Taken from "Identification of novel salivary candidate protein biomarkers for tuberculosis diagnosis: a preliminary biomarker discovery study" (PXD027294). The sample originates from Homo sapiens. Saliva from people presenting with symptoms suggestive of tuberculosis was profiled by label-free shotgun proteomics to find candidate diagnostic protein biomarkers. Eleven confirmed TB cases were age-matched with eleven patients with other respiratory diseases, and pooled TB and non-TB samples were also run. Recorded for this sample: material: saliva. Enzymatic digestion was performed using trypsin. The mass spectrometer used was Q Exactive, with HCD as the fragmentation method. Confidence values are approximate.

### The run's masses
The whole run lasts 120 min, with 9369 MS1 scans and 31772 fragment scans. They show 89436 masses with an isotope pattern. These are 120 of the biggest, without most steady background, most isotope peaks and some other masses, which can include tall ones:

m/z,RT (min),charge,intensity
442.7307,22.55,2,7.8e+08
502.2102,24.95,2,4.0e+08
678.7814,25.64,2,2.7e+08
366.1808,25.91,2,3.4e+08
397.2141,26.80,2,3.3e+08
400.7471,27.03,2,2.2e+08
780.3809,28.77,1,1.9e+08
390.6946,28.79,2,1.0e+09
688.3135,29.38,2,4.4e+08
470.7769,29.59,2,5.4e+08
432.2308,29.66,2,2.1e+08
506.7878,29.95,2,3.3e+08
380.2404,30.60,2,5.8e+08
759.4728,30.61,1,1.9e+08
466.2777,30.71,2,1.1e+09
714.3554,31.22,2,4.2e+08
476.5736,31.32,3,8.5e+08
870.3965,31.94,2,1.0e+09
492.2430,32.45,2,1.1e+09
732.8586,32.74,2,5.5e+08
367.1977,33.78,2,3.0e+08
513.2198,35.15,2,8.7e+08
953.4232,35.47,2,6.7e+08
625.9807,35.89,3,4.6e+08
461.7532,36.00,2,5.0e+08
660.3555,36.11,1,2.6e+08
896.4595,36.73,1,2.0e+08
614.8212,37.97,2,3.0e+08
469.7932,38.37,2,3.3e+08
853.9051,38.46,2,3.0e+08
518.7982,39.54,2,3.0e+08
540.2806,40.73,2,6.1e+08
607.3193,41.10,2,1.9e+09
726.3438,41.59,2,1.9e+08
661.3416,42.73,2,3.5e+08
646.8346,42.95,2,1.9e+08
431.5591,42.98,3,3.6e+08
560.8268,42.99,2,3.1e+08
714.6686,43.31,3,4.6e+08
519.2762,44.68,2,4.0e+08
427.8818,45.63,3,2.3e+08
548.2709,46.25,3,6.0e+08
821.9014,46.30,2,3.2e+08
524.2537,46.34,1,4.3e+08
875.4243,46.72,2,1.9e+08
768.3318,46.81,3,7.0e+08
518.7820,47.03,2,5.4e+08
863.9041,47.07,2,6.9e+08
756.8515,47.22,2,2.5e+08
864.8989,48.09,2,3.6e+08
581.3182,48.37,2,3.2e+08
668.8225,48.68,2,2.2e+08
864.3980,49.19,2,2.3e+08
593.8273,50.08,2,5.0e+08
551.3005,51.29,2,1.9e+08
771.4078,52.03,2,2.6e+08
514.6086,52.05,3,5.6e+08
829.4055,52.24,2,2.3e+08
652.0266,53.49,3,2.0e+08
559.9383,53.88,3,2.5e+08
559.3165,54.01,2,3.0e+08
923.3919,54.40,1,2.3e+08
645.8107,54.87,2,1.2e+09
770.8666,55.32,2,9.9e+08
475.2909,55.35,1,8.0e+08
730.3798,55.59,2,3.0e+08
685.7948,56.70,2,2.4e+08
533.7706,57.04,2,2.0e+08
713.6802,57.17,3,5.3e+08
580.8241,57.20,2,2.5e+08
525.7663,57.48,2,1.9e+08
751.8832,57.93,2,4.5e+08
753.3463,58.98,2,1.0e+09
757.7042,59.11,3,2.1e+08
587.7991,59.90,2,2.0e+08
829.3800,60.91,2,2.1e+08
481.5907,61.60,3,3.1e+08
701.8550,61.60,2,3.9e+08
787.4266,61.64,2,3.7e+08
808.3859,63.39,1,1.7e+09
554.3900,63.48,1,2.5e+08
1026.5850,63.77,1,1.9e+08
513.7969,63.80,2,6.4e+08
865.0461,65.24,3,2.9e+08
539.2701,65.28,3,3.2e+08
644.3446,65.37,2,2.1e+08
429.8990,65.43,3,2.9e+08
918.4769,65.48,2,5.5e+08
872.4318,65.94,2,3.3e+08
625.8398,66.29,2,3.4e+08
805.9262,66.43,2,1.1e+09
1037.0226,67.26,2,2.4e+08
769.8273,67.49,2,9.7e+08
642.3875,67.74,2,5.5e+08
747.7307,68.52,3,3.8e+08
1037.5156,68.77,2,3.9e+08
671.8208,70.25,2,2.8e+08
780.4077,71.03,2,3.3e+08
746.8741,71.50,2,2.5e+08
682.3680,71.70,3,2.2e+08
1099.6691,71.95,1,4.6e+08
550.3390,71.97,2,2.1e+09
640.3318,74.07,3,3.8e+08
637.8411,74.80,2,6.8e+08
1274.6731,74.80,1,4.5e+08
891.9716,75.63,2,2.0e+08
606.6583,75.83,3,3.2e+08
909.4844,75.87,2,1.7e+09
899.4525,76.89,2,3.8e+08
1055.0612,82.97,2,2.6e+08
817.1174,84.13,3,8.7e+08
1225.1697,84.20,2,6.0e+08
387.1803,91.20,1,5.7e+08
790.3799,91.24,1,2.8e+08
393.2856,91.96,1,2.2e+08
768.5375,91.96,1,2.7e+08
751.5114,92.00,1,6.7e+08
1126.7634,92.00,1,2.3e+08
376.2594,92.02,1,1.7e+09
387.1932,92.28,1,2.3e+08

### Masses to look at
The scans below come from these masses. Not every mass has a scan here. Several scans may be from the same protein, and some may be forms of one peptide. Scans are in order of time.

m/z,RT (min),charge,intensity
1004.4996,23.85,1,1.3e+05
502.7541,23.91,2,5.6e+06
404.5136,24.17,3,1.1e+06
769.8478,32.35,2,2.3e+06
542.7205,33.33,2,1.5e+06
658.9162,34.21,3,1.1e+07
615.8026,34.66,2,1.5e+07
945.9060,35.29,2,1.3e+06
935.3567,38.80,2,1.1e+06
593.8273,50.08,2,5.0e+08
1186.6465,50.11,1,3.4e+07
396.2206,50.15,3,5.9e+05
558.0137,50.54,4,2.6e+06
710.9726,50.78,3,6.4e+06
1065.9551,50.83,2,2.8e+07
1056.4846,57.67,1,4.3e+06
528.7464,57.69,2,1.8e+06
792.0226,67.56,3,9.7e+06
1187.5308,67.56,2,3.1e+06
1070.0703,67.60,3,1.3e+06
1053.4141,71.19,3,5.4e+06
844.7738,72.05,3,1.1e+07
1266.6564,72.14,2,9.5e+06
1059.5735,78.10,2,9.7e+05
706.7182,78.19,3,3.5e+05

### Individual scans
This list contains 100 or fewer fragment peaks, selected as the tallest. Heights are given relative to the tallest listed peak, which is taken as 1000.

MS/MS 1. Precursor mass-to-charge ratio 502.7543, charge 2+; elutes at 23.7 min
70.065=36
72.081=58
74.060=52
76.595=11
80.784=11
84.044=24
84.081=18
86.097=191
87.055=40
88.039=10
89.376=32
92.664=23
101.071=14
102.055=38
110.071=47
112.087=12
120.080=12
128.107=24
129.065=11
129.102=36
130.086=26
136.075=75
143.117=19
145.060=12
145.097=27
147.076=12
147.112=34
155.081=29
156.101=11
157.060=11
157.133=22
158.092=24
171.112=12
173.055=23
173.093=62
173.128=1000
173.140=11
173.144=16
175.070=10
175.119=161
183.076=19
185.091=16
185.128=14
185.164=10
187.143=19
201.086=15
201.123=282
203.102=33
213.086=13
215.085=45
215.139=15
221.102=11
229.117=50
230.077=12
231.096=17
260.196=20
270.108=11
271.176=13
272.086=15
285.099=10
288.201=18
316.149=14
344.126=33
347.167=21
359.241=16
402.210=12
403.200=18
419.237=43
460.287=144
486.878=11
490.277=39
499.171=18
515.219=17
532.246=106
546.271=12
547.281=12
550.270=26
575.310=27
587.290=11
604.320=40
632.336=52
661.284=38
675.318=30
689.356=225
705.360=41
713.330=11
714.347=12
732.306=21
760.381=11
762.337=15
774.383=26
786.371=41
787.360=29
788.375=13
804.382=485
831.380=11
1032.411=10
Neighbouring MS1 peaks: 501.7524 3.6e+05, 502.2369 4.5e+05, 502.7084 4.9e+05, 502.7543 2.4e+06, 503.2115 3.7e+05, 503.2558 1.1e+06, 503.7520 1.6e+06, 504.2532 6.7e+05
Ranking:
- SLDGGDTAIR [0.99]
Matched peaks: T immonium 74.060; L/I immonium 86.097; D immonium 88.039; R-NH3 immonium 112.087; internal-DG-CO 145.060; internal-TA-CO 145.097; internal-TA-H2O 155.081; internal-AI-CO 157.133; y1-NH3 158.092; internal-DG 173.055; internal-TA 173.093; a2 173.128; y1 175.119; internal-AI 185.128; b2 201.123; internal-LD 229.117; internal-DGG 230.077; y2-NH3 271.176; y2 288.201; b3 316.149; y3 359.241; y4 460.287; y5 575.310; y6 632.336; y7 689.356; y8-H2O 786.371; y8-NH3 787.360; y8 804.382

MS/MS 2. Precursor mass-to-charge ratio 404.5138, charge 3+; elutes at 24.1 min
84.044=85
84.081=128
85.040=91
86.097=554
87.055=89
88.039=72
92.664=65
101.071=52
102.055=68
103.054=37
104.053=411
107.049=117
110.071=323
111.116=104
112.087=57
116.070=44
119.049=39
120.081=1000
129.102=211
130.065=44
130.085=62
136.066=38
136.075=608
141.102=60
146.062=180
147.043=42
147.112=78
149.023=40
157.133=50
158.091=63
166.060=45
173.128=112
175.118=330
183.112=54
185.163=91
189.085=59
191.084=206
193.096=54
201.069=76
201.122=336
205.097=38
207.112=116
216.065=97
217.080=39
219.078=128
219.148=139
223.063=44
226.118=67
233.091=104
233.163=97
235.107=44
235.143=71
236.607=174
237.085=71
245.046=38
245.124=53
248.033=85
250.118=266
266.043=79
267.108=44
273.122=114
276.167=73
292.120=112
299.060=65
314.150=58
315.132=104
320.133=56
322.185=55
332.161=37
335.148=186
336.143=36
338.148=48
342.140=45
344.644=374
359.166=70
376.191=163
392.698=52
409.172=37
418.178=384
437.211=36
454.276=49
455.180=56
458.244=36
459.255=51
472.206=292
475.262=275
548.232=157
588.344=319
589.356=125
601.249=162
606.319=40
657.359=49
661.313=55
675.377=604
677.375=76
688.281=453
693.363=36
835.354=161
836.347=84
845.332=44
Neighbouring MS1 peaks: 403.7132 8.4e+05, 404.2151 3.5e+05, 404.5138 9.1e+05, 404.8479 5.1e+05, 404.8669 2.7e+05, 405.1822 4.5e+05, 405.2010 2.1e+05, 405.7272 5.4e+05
Ranking:
- NYVFSEHC(cam)R [0.99]
Matched peaks: E-H2O immonium 84.044; a1 87.055; E immonium 102.055; H immonium 110.071; R-NH3 immonium 112.087; F immonium 120.081; Y immonium 136.075; y1-NH3 158.091; y1 175.118; y3++ 236.607; a2 250.118; y4-H2O++ 292.120; y2 335.148; y5++ 344.644; b3-H2O 359.166; y6-H2O++ 409.172; y6++ 418.178; y3-NH3 455.180; y3 472.206; y4 601.249; y5 688.281; y6 835.354

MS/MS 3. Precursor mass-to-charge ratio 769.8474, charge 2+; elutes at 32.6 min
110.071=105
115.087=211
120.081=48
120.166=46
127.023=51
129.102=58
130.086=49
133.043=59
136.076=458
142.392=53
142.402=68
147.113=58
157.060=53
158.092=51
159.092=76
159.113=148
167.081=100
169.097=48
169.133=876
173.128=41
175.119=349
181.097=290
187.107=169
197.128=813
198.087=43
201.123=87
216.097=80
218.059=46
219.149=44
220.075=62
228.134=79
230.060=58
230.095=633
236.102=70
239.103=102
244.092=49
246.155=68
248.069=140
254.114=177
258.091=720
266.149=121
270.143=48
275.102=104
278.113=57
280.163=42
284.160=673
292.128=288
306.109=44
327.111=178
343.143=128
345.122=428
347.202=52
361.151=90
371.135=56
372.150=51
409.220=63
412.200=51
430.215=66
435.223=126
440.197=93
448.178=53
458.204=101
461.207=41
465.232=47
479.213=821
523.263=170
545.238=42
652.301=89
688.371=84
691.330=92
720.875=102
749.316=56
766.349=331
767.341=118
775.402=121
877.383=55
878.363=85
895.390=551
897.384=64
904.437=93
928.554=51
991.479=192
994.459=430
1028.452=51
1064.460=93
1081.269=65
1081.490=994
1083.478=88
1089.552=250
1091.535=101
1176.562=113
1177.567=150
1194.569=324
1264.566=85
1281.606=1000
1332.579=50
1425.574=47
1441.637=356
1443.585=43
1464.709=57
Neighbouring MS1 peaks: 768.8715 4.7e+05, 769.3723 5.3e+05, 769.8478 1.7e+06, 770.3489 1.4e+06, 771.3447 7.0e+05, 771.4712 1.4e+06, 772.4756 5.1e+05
Ranking:
- PC(cam)SLSVENENYAR [0.99]
Matched peaks: C(cam) immonium 133.043; Y immonium 136.076; y1-NH3 158.092; internal-SV-CO 159.113; internal-SV-H2O 169.097; internal-SL-CO 173.128; y1 175.119; internal-SV 187.107; internal-SL 201.123; internal-EN-CO 216.097; internal-C(cam)S-CO 220.075; internal-C(cam)S-H2O 230.060; a2 230.095; internal-EN 244.092; y2 246.155; internal-C(cam)S 248.069; b2 258.091; internal-NY 278.113; b3-H2O 327.111; internal-C(cam)SL-H2O 343.143; b3 345.122; internal-C(cam)SL 361.151; y3 409.220; a4 430.215; b4-H2O 440.197; b4 458.204; y4 523.263; b5 545.238; y5 652.301; y6-NH3 749.316; y6 766.349; y7-H2O 877.383; y7-NH3 878.363; y7 895.390; y8 994.459; y9-NH3 1064.460; y9 1081.490; y10-H2O 1176.562; y10-H2O isotope 1177.567; y10 1194.569; y11 1281.606; y12 1441.637

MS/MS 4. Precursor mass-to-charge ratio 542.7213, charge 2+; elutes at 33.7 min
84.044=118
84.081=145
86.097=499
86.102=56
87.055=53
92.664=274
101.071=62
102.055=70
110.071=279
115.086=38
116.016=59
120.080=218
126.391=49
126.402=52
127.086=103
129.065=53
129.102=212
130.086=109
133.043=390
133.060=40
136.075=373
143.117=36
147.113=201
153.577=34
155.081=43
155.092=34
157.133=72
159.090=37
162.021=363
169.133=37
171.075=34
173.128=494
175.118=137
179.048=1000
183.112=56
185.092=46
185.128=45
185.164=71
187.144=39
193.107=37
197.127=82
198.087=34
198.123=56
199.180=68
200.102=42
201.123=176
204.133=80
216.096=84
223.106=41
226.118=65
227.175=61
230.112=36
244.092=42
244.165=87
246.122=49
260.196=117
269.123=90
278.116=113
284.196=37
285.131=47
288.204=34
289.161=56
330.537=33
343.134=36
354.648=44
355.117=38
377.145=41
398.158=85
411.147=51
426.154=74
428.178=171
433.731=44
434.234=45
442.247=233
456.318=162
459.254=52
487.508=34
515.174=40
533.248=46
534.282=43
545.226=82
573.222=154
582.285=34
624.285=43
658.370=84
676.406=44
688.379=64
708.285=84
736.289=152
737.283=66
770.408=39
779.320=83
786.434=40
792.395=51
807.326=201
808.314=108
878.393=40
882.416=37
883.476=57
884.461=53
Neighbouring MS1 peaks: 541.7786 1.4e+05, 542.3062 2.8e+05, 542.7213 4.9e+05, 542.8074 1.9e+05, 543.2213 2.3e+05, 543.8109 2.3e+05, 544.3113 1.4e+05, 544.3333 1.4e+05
Ranking:
- AGC(cam)HFYAVC(cam) [0.99]
Matched peaks: a2 101.071; H immonium 110.071; F immonium 120.080; b2 129.065; C(cam) immonium 133.043; Y immonium 136.075; y1 179.048; y2 278.116; internal-GC(cam)H 355.117; a4 398.158; b4 426.154; a5 545.226; b5 573.222; a6 708.285; b6 736.289; b7 807.326

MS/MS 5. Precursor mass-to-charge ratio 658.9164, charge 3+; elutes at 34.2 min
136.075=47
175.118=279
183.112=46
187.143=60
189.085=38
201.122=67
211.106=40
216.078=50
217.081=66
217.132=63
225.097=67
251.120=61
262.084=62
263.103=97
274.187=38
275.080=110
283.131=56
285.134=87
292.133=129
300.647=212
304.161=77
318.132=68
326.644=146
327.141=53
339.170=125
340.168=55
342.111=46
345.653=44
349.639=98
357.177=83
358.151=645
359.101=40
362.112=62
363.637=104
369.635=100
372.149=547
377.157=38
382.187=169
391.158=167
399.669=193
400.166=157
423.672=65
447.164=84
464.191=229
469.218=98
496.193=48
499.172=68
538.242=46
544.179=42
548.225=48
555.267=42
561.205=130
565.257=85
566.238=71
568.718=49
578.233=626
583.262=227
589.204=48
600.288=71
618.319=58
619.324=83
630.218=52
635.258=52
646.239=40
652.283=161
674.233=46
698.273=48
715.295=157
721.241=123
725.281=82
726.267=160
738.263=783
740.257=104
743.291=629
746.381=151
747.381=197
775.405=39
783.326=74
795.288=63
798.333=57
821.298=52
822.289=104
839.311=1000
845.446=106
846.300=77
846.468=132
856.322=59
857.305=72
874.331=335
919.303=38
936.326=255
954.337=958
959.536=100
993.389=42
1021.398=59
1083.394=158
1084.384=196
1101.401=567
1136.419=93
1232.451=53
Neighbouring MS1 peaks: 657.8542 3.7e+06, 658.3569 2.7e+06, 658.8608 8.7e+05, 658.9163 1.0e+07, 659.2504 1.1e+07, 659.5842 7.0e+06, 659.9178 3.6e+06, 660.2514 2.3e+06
Ranking:
- PFHSNC(cam)MFDTC(cam)NC(cam)ER [0.99]
Matched peaks: y1 175.118; internal-DT-CO 189.085; internal-DT 217.081; a2 217.132; internal-HS 225.097; internal-TC(cam) 262.084; internal-FD 263.103; internal-NC(cam) 275.080; b5-H2O++ 283.131; internal-FH 285.134; b5++ 292.133; y2 304.161; internal-SNC(cam) 362.112; b6-NH3++ 363.637; y5++ 369.635; b6++ 372.149; b3 382.187; y3-NH3 447.164; y3 464.191; b4 469.218; internal-HSNC(cam) 499.172; a5 555.267; y4-NH3 561.205; b5-NH3 566.238; b9++ 568.718; y4 578.233; b5 583.262; a6 715.295; y5-NH3 721.241; b6-H2O 725.281; b6-NH3 726.267; y5 738.263; b6 743.291; y6-H2O 821.298; y6-NH3 822.289; y6 839.311; b7-H2O 856.322; b7-NH3 857.305; b7 874.331; y7-H2O 936.326; y7 954.337; b8 1021.398; y8-H2O 1083.394; y8-NH3 1084.384; y8 1101.401; b9 1136.419; y9 1232.451

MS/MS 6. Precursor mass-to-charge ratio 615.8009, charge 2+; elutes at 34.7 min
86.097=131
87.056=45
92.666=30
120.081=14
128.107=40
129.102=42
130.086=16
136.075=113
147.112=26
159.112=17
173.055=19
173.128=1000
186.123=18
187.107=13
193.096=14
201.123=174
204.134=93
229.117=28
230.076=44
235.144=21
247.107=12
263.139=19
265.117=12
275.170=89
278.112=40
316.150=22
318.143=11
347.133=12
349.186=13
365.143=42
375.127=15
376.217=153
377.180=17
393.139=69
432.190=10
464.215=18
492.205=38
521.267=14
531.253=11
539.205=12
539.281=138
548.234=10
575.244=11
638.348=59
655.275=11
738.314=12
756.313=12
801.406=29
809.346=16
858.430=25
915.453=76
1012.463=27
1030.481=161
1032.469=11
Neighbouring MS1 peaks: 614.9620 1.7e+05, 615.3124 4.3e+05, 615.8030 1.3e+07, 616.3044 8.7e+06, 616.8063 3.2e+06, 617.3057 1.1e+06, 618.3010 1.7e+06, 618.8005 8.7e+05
Ranking: not identified

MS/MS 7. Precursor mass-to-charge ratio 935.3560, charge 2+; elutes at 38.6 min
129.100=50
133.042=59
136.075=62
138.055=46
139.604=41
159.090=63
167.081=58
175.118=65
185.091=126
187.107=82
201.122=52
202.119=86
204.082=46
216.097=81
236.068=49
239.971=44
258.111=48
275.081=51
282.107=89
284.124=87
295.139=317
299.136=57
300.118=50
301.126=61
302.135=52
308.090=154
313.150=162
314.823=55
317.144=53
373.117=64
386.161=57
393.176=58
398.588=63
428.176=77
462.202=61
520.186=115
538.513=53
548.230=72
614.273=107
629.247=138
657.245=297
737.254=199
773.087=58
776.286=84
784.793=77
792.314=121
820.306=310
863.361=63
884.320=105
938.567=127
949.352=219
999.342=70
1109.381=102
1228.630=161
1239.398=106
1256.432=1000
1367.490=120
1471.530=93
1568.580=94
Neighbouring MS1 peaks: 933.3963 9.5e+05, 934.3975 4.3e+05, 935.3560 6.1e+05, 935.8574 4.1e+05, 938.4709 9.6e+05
Ranking:
- VSDPSQPC(cam)DFHYEC(cam)E [0.99]
Matched peaks: C(cam) immonium 133.042; Y immonium 136.075; b2 187.107; internal-SDP-H2O 282.107; b3-H2O 284.124; internal-PSQ-H2O 295.139; internal-SDP 300.118; b3 302.135; y2 308.090; internal-PSQ 313.150; internal-PC(cam)D 373.117; internal-DPSQ 428.176; internal-PC(cam)DF 520.186; b6 614.273; internal-PC(cam)DFH 657.245; y5 737.254; y12-NH3++ 776.286; y12++ 784.793; internal-PC(cam)DFHY 820.306; y6 884.320; y7 999.342; y9 1256.432; y10-NH3 1367.490; y11 1471.530; y12 1568.580

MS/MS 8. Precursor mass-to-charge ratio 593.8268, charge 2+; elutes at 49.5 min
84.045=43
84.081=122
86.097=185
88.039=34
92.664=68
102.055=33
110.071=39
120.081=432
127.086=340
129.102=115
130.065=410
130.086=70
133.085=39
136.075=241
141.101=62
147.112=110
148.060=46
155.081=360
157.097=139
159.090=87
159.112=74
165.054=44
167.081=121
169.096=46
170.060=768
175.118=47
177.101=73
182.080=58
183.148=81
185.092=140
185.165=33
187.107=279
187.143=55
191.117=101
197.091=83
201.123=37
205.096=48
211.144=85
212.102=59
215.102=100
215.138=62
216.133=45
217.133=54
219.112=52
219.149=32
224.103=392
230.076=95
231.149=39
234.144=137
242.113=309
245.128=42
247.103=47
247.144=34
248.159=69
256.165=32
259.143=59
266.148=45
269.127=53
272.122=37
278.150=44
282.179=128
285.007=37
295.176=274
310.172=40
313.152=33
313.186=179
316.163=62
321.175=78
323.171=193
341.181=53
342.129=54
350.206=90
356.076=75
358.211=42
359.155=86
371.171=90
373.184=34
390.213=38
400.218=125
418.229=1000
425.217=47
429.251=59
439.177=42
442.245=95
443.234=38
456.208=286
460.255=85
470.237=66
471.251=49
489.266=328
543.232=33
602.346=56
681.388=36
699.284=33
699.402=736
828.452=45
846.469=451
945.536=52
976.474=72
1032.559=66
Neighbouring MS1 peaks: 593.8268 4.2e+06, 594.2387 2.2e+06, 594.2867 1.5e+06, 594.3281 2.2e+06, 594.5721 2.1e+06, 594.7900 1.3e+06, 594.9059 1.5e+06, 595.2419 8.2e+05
Ranking:
- GPSVFPLAPSSK [0.99]
Matched peaks: K-NH3 immonium 84.081; L/I immonium 86.097; F immonium 120.081; a2 127.086; y1-H2O 129.102; y1-NH3 130.086; internal-AP-CO 141.101; y1 147.112; b2 155.081; internal-PS-CO 157.097; internal-SV-CO 159.112; internal-PS-H2O 167.081; internal-AP 169.096; internal-PL-CO 183.148; internal-PS 185.092; internal-SV 187.107; internal-PL 211.144; y2-H2O 216.133; internal-FP-CO 217.133; internal-VF-CO 219.149; b3-H2O 224.103; y2 234.144; b3 242.113; internal-FP 245.128; internal-VF 247.144; internal-PSS 272.122; internal-PLA 282.179; a4 313.186; y3 321.175; b4-H2O 323.171; b4 341.181; y7++ 350.206; internal-FPL 358.211; y4-H2O 400.218; y4 418.229; internal-FPLA 429.251; b5-H2O 470.237; y5-H2O 471.251; y5 489.266; y6 602.346; y7-H2O 681.388; y7 699.402; y8-H2O 828.452; y8 846.469; y9 945.536; y10 1032.559

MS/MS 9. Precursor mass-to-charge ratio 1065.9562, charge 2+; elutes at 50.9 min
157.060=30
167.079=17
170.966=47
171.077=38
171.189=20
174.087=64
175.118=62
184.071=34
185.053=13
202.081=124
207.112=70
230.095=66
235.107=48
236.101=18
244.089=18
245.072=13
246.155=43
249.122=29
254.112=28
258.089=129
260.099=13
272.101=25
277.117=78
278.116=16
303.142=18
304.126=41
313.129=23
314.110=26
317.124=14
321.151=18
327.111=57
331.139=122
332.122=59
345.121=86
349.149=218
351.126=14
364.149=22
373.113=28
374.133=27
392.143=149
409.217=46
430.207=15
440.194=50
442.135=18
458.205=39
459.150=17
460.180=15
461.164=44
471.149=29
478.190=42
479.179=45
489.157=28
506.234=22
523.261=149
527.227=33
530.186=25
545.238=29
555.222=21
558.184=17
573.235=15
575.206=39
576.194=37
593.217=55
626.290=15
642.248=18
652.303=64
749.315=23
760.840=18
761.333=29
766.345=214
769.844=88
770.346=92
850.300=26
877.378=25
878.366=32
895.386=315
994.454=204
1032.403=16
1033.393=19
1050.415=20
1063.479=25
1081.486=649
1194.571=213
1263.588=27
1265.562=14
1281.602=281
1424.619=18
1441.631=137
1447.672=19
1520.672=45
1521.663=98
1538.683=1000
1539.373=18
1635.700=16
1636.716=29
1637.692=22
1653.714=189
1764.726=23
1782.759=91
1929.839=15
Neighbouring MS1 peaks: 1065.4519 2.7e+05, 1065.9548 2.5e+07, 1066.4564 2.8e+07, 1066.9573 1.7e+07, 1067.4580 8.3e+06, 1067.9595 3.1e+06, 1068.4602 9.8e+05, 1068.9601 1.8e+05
Against scan 3, the neutral mass is about 592.22 Da heavier. Shared peaks include that scan's y5, y6, y7, y8, y9, y10, y11 and y12. Shifted by that mass: that scan's b2 to 850.300 (b7 here), b4 to 1050.415 (b9 here).
Ranking:
- NSFEDPC(cam)SLSVENENYAR [0.99]
Matched peaks: a2 174.087; y1 175.118; b2-H2O 184.071; b2-NH3 185.053; b2 202.081; internal-SF-CO 207.112; internal-PC(cam)-CO 230.095; internal-SF 235.107; y2 246.155; internal-FE-CO 249.122; internal-PC(cam) 258.089; internal-FE 277.117; a3 321.151; internal-PC(cam)S-H2O 327.111; b3-H2O 331.139; b3-NH3 332.122; internal-PC(cam)S 345.121; b3 349.149; internal-SFE 364.149; internal-DPC(cam) 373.113; internal-FED-H2O 374.133; internal-FED 392.143; y3 409.217; internal-PC(cam)SL 458.205; b4-H2O 460.180; b4-NH3 461.164; b4 478.190; y4-NH3 506.234; y4 523.261; internal-PC(cam)SLS 545.238; b5-H2O 575.206; b5-NH3 576.194; b5 593.217; y5 652.303; y6-NH3 749.315; y13-H2O++ 760.840; y13-NH3++ 761.333; y6 766.345; y13++ 769.844; y13++ isotope 770.346; b7 850.300; y7-H2O 877.378; y7-NH3 878.366; y7 895.386; y8 994.454; b9-H2O 1032.403; b9-NH3 1033.393; b9 1050.415; y9-H2O 1063.479; y9 1081.486; y10 1194.571; y11-H2O 1263.588; y11 1281.602; y12 1441.631; y13-H2O 1520.672; y13-NH3 1521.663; y13 1538.683; y14-H2O 1635.700; y14-H2O isotope 1636.716; y14 1653.714; y15-H2O 1764.726; y15 1782.759

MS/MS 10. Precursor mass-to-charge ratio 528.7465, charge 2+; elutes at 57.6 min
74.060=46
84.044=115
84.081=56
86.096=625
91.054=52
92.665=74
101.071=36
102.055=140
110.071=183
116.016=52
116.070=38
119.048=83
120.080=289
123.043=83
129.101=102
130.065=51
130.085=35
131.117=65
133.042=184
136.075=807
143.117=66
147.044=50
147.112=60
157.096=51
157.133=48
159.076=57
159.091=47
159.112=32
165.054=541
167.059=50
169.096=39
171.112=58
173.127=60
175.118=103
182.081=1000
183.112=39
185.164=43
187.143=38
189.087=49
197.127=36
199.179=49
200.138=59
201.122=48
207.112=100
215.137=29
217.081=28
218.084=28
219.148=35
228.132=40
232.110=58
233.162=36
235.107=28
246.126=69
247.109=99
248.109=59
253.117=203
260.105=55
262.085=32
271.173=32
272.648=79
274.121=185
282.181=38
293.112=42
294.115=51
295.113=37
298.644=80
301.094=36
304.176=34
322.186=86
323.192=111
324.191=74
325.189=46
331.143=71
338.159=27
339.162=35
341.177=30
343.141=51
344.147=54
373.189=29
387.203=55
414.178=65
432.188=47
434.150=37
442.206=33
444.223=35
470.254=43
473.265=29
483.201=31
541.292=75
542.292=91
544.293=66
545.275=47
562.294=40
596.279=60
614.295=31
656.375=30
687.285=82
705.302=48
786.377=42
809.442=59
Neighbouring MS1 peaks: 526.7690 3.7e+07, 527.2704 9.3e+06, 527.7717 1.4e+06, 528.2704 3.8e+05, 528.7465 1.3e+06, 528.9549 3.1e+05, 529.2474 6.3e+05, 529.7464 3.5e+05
Ranking:
- LC(cam)LGTC(cam)VAY [0.99]
Matched peaks: T immonium 74.060; L/I immonium 86.096; C(cam) immonium 133.042; Y immonium 136.075; y1 182.081; y2-H2O 235.107; a2 246.126; y2 253.117; b2 274.121; internal-C(cam)LG 331.143; b3 387.203; internal-C(cam)LGT 432.188; b4 444.223; b5 545.275; b6-H2O 687.285; b6 705.302

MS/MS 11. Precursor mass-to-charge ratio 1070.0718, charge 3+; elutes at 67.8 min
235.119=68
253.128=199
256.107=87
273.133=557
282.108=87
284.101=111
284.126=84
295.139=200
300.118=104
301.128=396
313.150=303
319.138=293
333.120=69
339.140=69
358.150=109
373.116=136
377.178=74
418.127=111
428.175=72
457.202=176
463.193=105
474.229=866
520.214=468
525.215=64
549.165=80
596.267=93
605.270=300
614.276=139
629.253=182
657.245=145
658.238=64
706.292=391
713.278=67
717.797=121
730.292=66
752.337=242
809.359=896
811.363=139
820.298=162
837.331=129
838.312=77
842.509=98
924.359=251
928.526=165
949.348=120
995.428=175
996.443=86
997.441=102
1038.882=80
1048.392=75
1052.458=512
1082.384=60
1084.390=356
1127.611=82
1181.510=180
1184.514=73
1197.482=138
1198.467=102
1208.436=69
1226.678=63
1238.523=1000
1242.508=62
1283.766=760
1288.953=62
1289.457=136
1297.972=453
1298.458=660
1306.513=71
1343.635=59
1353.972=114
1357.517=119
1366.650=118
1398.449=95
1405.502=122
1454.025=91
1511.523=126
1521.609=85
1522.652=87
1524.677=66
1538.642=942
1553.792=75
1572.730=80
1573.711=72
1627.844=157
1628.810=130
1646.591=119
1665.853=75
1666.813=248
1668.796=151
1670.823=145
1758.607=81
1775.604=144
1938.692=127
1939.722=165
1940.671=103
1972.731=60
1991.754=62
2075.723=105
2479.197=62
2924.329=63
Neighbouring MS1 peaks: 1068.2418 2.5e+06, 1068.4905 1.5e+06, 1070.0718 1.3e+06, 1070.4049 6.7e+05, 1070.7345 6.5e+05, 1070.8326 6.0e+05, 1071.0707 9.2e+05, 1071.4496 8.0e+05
Against scan 7, this peptide measures about 1338.50 Da heavier. The peaks in common include scan 7's b6. Moved by the same mass, divided by the ion's charge: scan 7's y2 to 1646.591 (y13 here), y5 to 2075.723 (y16 here), y12++ to 1454.025 (y23++ here).
Ranking:
- VSDPSQPC(cam)DFHYEC(cam)EC(cam)IC(cam)SMWGGSHY [0.99]
Matched peaks: internal-SDP-H2O 282.108; b3-H2O 284.126; internal-PSQ-H2O 295.139; internal-SDP 300.118; y2-H2O 301.128; internal-PSQ 313.150; y2 319.138; internal-GGSH 339.140; internal-PC(cam)D 373.116; internal-DPSQ 428.175; y4 463.193; y5 520.214; b6-H2O 596.267; b6 614.276; internal-PC(cam)DFH 657.245; y6 706.292; y7 837.331; y8 924.359; y9 1084.390; y10 1197.482; y20-H2O++ 1288.953; y20-H2O++ isotope 1289.457; y20++ 1297.972; y11 1357.517; y22++ 1405.502; y23++ 1454.025; y13 1646.591; y14 1775.604; y15 1938.692; y16 2075.723

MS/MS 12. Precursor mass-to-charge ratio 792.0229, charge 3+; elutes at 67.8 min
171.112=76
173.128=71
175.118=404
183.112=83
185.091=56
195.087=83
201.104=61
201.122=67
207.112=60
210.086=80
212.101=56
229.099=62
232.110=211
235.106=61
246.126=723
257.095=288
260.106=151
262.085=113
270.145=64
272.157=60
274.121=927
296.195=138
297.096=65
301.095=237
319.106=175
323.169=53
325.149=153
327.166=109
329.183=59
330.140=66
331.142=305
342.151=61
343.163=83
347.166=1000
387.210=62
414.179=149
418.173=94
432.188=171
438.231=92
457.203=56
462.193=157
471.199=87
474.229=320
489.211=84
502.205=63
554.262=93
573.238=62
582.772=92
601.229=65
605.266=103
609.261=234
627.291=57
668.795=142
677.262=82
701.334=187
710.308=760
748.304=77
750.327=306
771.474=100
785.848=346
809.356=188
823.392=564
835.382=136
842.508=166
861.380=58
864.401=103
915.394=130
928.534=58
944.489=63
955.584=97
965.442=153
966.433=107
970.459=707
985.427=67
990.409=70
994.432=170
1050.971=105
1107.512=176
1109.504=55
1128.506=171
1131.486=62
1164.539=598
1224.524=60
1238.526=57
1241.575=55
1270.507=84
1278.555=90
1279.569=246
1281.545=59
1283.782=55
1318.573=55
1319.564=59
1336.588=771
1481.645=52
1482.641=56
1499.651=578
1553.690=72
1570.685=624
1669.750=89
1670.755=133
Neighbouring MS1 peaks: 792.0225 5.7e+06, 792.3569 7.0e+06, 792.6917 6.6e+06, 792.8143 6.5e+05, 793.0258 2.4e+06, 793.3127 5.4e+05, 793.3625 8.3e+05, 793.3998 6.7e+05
Compared with scan 10, this peptide measures about 1317.57 Da heavier. Recurring here: that scan's b2. Moved by the same mass: scan 10's y1 to 1499.651 (y13 here), y2 to 1570.685 (y14 here).
Ranking:
- LC(cam)LGTC(cam)VAYGDGHFITFDGDR [0.99]
Matched peaks: internal-LG 171.112; y1 175.118; internal-GH 195.087; internal-AY-CO 207.112; internal-C(cam)V-CO 232.110; internal-AY 235.106; a2 246.126; internal-C(cam)V 260.106; internal-TC(cam) 262.085; internal-LGT 272.157; b2 274.121; internal-GTC(cam)-H2O 301.095; internal-GTC(cam) 319.106; y3-NH3 330.140; internal-C(cam)LG 331.142; y3 347.166; internal-GTC(cam)V 418.173; internal-C(cam)LGT 432.188; y4 462.193; y9++ 554.262; y10++ 582.772; y5 609.261; y12++ 668.795; y6 710.308; y13++ 750.327; y14++ 785.848; y7 823.392; y15++ 835.382; y16++ 915.394; y8 970.459; y18-H2O++ 985.427; y18++ 994.432; y19++ 1050.971; y9 1107.512; y10 1164.539; y11 1279.569; y12-H2O 1318.573; y12-NH3 1319.564; y12 1336.588; y13-H2O 1481.645; y13-H2O isotope 1482.641; y13 1499.651; y14 1570.685; y15 1669.750; y15 isotope 1670.755

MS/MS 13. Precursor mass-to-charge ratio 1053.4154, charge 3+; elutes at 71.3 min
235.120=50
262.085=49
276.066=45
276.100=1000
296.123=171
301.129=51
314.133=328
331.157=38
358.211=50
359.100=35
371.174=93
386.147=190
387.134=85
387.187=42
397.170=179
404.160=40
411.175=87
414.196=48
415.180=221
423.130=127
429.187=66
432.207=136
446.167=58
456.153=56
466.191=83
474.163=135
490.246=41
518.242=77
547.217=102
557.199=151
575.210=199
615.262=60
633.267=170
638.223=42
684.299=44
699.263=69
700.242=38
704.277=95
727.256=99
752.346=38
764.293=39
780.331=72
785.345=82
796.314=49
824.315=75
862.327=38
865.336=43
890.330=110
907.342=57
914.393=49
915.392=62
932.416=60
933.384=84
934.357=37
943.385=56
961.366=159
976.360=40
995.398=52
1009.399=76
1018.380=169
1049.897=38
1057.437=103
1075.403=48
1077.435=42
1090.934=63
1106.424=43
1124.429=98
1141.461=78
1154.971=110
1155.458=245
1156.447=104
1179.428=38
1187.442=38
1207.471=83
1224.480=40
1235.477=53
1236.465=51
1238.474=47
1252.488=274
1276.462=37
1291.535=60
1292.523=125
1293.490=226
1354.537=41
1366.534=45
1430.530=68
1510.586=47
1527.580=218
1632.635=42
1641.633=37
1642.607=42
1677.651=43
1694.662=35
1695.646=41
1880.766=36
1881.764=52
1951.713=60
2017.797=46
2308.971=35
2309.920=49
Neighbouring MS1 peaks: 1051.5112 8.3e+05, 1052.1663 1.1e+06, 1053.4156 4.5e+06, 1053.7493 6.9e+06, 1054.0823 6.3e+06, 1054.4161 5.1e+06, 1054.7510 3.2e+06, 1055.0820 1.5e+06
Ranking:
- TPDTC(cam)PLFC(cam)DFYNPHGGC(cam)EWHYQPC(cam) [0.99]
Matched peaks: internal-PH 235.120; internal-TC(cam) 262.085; y2 276.100; b3-H2O 296.123; internal-HY 301.129; b3 314.133; internal-PLF 358.211; internal-C(cam)PL 371.174; y3-H2O 386.147; y3-NH3 387.134; a4 387.187; b4-H2O 397.170; y3 404.160; b4 415.180; internal-FC(cam)D 423.130; internal-HYQ 429.187; internal-PDTC(cam) 474.163; internal-C(cam)PLF 518.242; a5 547.217; b5-H2O 557.199; b5 575.210; internal-WHYQ 615.262; internal-PLFC(cam)D 633.267; internal-PDTC(cam)PL 684.299; y5 704.277; y12++ 764.293; internal-PLFC(cam)DF 780.331; b7 785.345; b8 932.416; b15++ 933.384; y8 1179.428; y18++ 1187.442; b10 1207.471; y19-NH3++ 1235.477; y20++ 1292.523; b11 1354.537; y11 1430.530; y12 1527.580; y13 1641.633

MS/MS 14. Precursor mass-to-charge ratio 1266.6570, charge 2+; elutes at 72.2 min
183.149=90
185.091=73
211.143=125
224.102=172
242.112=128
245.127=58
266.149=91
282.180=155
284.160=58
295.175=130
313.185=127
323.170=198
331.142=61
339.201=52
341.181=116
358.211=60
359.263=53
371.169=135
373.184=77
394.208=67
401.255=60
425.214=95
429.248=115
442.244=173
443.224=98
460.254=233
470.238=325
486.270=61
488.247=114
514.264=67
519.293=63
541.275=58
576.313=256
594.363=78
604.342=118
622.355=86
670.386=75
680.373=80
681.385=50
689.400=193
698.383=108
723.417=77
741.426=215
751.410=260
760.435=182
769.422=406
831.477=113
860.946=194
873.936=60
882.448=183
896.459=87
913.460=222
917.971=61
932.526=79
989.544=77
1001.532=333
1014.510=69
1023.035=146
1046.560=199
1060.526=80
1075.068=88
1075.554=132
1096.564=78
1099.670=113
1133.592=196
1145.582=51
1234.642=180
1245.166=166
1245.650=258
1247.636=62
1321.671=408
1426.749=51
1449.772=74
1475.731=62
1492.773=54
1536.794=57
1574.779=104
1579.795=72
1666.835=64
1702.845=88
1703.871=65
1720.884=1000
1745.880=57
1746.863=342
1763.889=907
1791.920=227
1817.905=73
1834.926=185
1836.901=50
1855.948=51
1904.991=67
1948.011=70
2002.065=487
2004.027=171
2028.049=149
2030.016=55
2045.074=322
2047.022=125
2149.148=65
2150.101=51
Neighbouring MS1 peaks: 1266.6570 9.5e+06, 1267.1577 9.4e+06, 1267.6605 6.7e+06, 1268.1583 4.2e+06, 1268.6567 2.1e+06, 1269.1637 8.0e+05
Relative to scan 8, this peptide measures about 1345.66 Da heavier. The peaks in common include that scan's b3 and b4. Moved by the same mass: that scan's y1 to 1492.773 (y15 here), y2 to 1579.795 (y16 here), y3 to 1666.835 (y17 here), y4 to 1763.889 (y18 here), y5 to 1834.926 (y19 here).
Ranking:
- GPSVFPLAPSSK(carb)STSGGTAALGC(cam)LVK [0.90]
Matched peaks: internal-PL-CO 183.149; internal-PS 185.091; internal-PL 211.143; b3-H2O 224.102; b3 242.112; internal-FP 245.127; internal-PSV-H2O 266.149; internal-PLA 282.180; internal-PSV 284.160; a4 313.185; b4-H2O 323.170; internal-LGC(cam) 331.142; b4 341.181; internal-FPL 358.211; y3 359.263; internal-FPLA 429.248; internal-PSSK(carb) 443.224; a5 460.254; b5-H2O 470.238; b5 488.247; y4 519.293; y5 576.313; a7 670.386; b7-H2O 680.373; y6 689.400; b7 698.383; a8 741.426; b8-H2O 751.410; y7 760.435; b8 769.422; y8 831.477; y18-NH3++ 873.936; y18++ 882.448; b20-H2O++ 913.460; y19++ 917.971; y9 932.526; y10 989.544; y21++ 1023.035; y11 1046.560; y22++ 1096.564; y12 1133.592; y13 1234.642; y14 1321.671; y15 1492.773; y16 1579.795; y17 1666.835; y18-H2O 1745.880; y18-NH3 1746.863; y18 1763.889; y19-NH3 1817.905; y19 1834.926; y20 1948.011; y21-NH3 2028.049; y21 2045.074

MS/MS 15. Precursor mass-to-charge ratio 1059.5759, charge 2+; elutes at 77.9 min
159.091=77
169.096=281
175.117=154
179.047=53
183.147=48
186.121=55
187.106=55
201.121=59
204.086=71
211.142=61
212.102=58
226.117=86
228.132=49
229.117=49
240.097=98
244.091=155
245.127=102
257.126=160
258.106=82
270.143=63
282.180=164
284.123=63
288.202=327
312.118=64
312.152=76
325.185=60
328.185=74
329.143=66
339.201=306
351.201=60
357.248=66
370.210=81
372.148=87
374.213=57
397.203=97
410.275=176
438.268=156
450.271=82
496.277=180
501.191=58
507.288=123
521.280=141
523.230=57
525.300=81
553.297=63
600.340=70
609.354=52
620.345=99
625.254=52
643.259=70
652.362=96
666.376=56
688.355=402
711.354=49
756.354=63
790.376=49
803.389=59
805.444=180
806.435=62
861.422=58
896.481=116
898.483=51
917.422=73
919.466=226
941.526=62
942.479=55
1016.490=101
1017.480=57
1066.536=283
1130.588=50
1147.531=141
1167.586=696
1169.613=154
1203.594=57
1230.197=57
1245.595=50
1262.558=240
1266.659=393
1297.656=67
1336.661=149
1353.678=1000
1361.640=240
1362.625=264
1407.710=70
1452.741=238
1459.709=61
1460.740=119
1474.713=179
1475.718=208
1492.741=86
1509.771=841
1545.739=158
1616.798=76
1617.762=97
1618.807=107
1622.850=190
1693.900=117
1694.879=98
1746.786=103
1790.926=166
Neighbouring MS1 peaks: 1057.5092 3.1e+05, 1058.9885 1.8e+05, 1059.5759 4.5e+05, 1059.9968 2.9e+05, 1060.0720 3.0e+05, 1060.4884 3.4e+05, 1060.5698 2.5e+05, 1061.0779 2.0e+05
Ranking:
- VDIPALGVSVTFNGQVFQAR [0.90]
Matched peaks: internal-PA 169.096; y1 175.117; internal-IP-CO 183.147; a2 187.106; internal-VT 201.121; internal-IP 211.142; internal-QV 228.132; internal-DI 229.117; internal-IPA 282.180; b3 328.185; internal-PALG 339.201; y3 374.213; internal-DIPA 397.203; internal-PALGV 438.268; b5 496.277; y4 521.280; internal-PALGVS 525.300; b6 609.354; y5 620.345; b7 666.376; y8 919.466; y9 1066.536; y10 1167.586; y11 1266.659; y12-NH3 1336.661; y12 1353.678; y13 1452.741; y14-NH3 1492.741; y14 1509.771; y15 1622.850; y16 1693.900; y17 1790.926

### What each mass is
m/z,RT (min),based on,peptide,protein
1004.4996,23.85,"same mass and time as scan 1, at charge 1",SLDGGDTAIR,MUC5B
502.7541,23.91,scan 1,SLDGGDTAIR,MUC5B
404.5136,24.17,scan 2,NYVFSEHC(cam)R,MUC5B
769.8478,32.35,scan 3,PC(cam)SLSVENENYAR,MUC5B
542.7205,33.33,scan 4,AGC(cam)HFYAVC(cam),MUC5B
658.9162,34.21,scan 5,PFHSNC(cam)MFDTC(cam)NC(cam)ER,MUC5B
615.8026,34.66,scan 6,unknown,-
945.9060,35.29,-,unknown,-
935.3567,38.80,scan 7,VSDPSQPC(cam)DFHYEC(cam)E,MUC5B
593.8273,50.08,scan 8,GPSVFPLAPSSK,Immunoglobulin gamma-1 heavy chain (P0DOX5) (or a close relative)
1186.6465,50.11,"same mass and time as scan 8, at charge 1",GPSVFPLAPSSK,Immunoglobulin gamma-1 heavy chain (P0DOX5) (or a close relative)
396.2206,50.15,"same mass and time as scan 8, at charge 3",GPSVFPLAPSSK,Immunoglobulin gamma-1 heavy chain (P0DOX5) (or a close relative)
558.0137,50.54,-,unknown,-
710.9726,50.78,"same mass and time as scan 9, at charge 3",NSFEDPC(cam)SLSVENENYAR,MUC5B
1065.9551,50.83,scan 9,NSFEDPC(cam)SLSVENENYAR,MUC5B
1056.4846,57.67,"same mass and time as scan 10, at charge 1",LC(cam)LGTC(cam)VAY,MUC5B
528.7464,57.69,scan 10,LC(cam)LGTC(cam)VAY,MUC5B
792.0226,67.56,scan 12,LC(cam)LGTC(cam)VAYGDGHFITFDGDR,MUC5B
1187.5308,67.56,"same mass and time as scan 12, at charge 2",LC(cam)LGTC(cam)VAYGDGHFITFDGDR,MUC5B
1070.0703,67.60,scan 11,VSDPSQPC(cam)DFHYEC(cam)EC(cam)IC(cam)SMWGGSHY,MUC5B
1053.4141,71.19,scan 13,TPDTC(cam)PLFC(cam)DFYNPHGGC(cam)EWHYQPC(cam),MUC5B
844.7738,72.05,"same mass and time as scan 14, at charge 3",GPSVFPLAPSSK(carb)STSGGTAALGC(cam)LVK,Immunoglobulin gamma-1 heavy chain (P0DOX5) (or a close relative)
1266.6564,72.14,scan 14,GPSVFPLAPSSK(carb)STSGGTAALGC(cam)LVK,Immunoglobulin gamma-1 heavy chain (P0DOX5) (or a close relative)
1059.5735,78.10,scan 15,VDIPALGVSVTFNGQVFQAR,MUC5B
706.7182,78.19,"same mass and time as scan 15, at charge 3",VDIPALGVSVTFNGQVFQAR,MUC5B

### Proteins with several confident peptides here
- Scans 1, 2, 3, 4, 5, 7, 9, 10, 11, 12, 13 and 15: 12 peptides of Mucin-5B (MUC5B, Q9HC84). These scans cover residues 100-108, 484-493, 602-619, 643-657, 890-910, 1147-1171, 4965-4973, 5058-5083 and 5188-5207 of its 5762 residues.
- Scans 8 and 14: 2 peptides of Immunoglobulin gamma-1 heavy chain (P0DOX5). These scans cover residues 124-149 of its 449 residues. Each could also come from a close relative.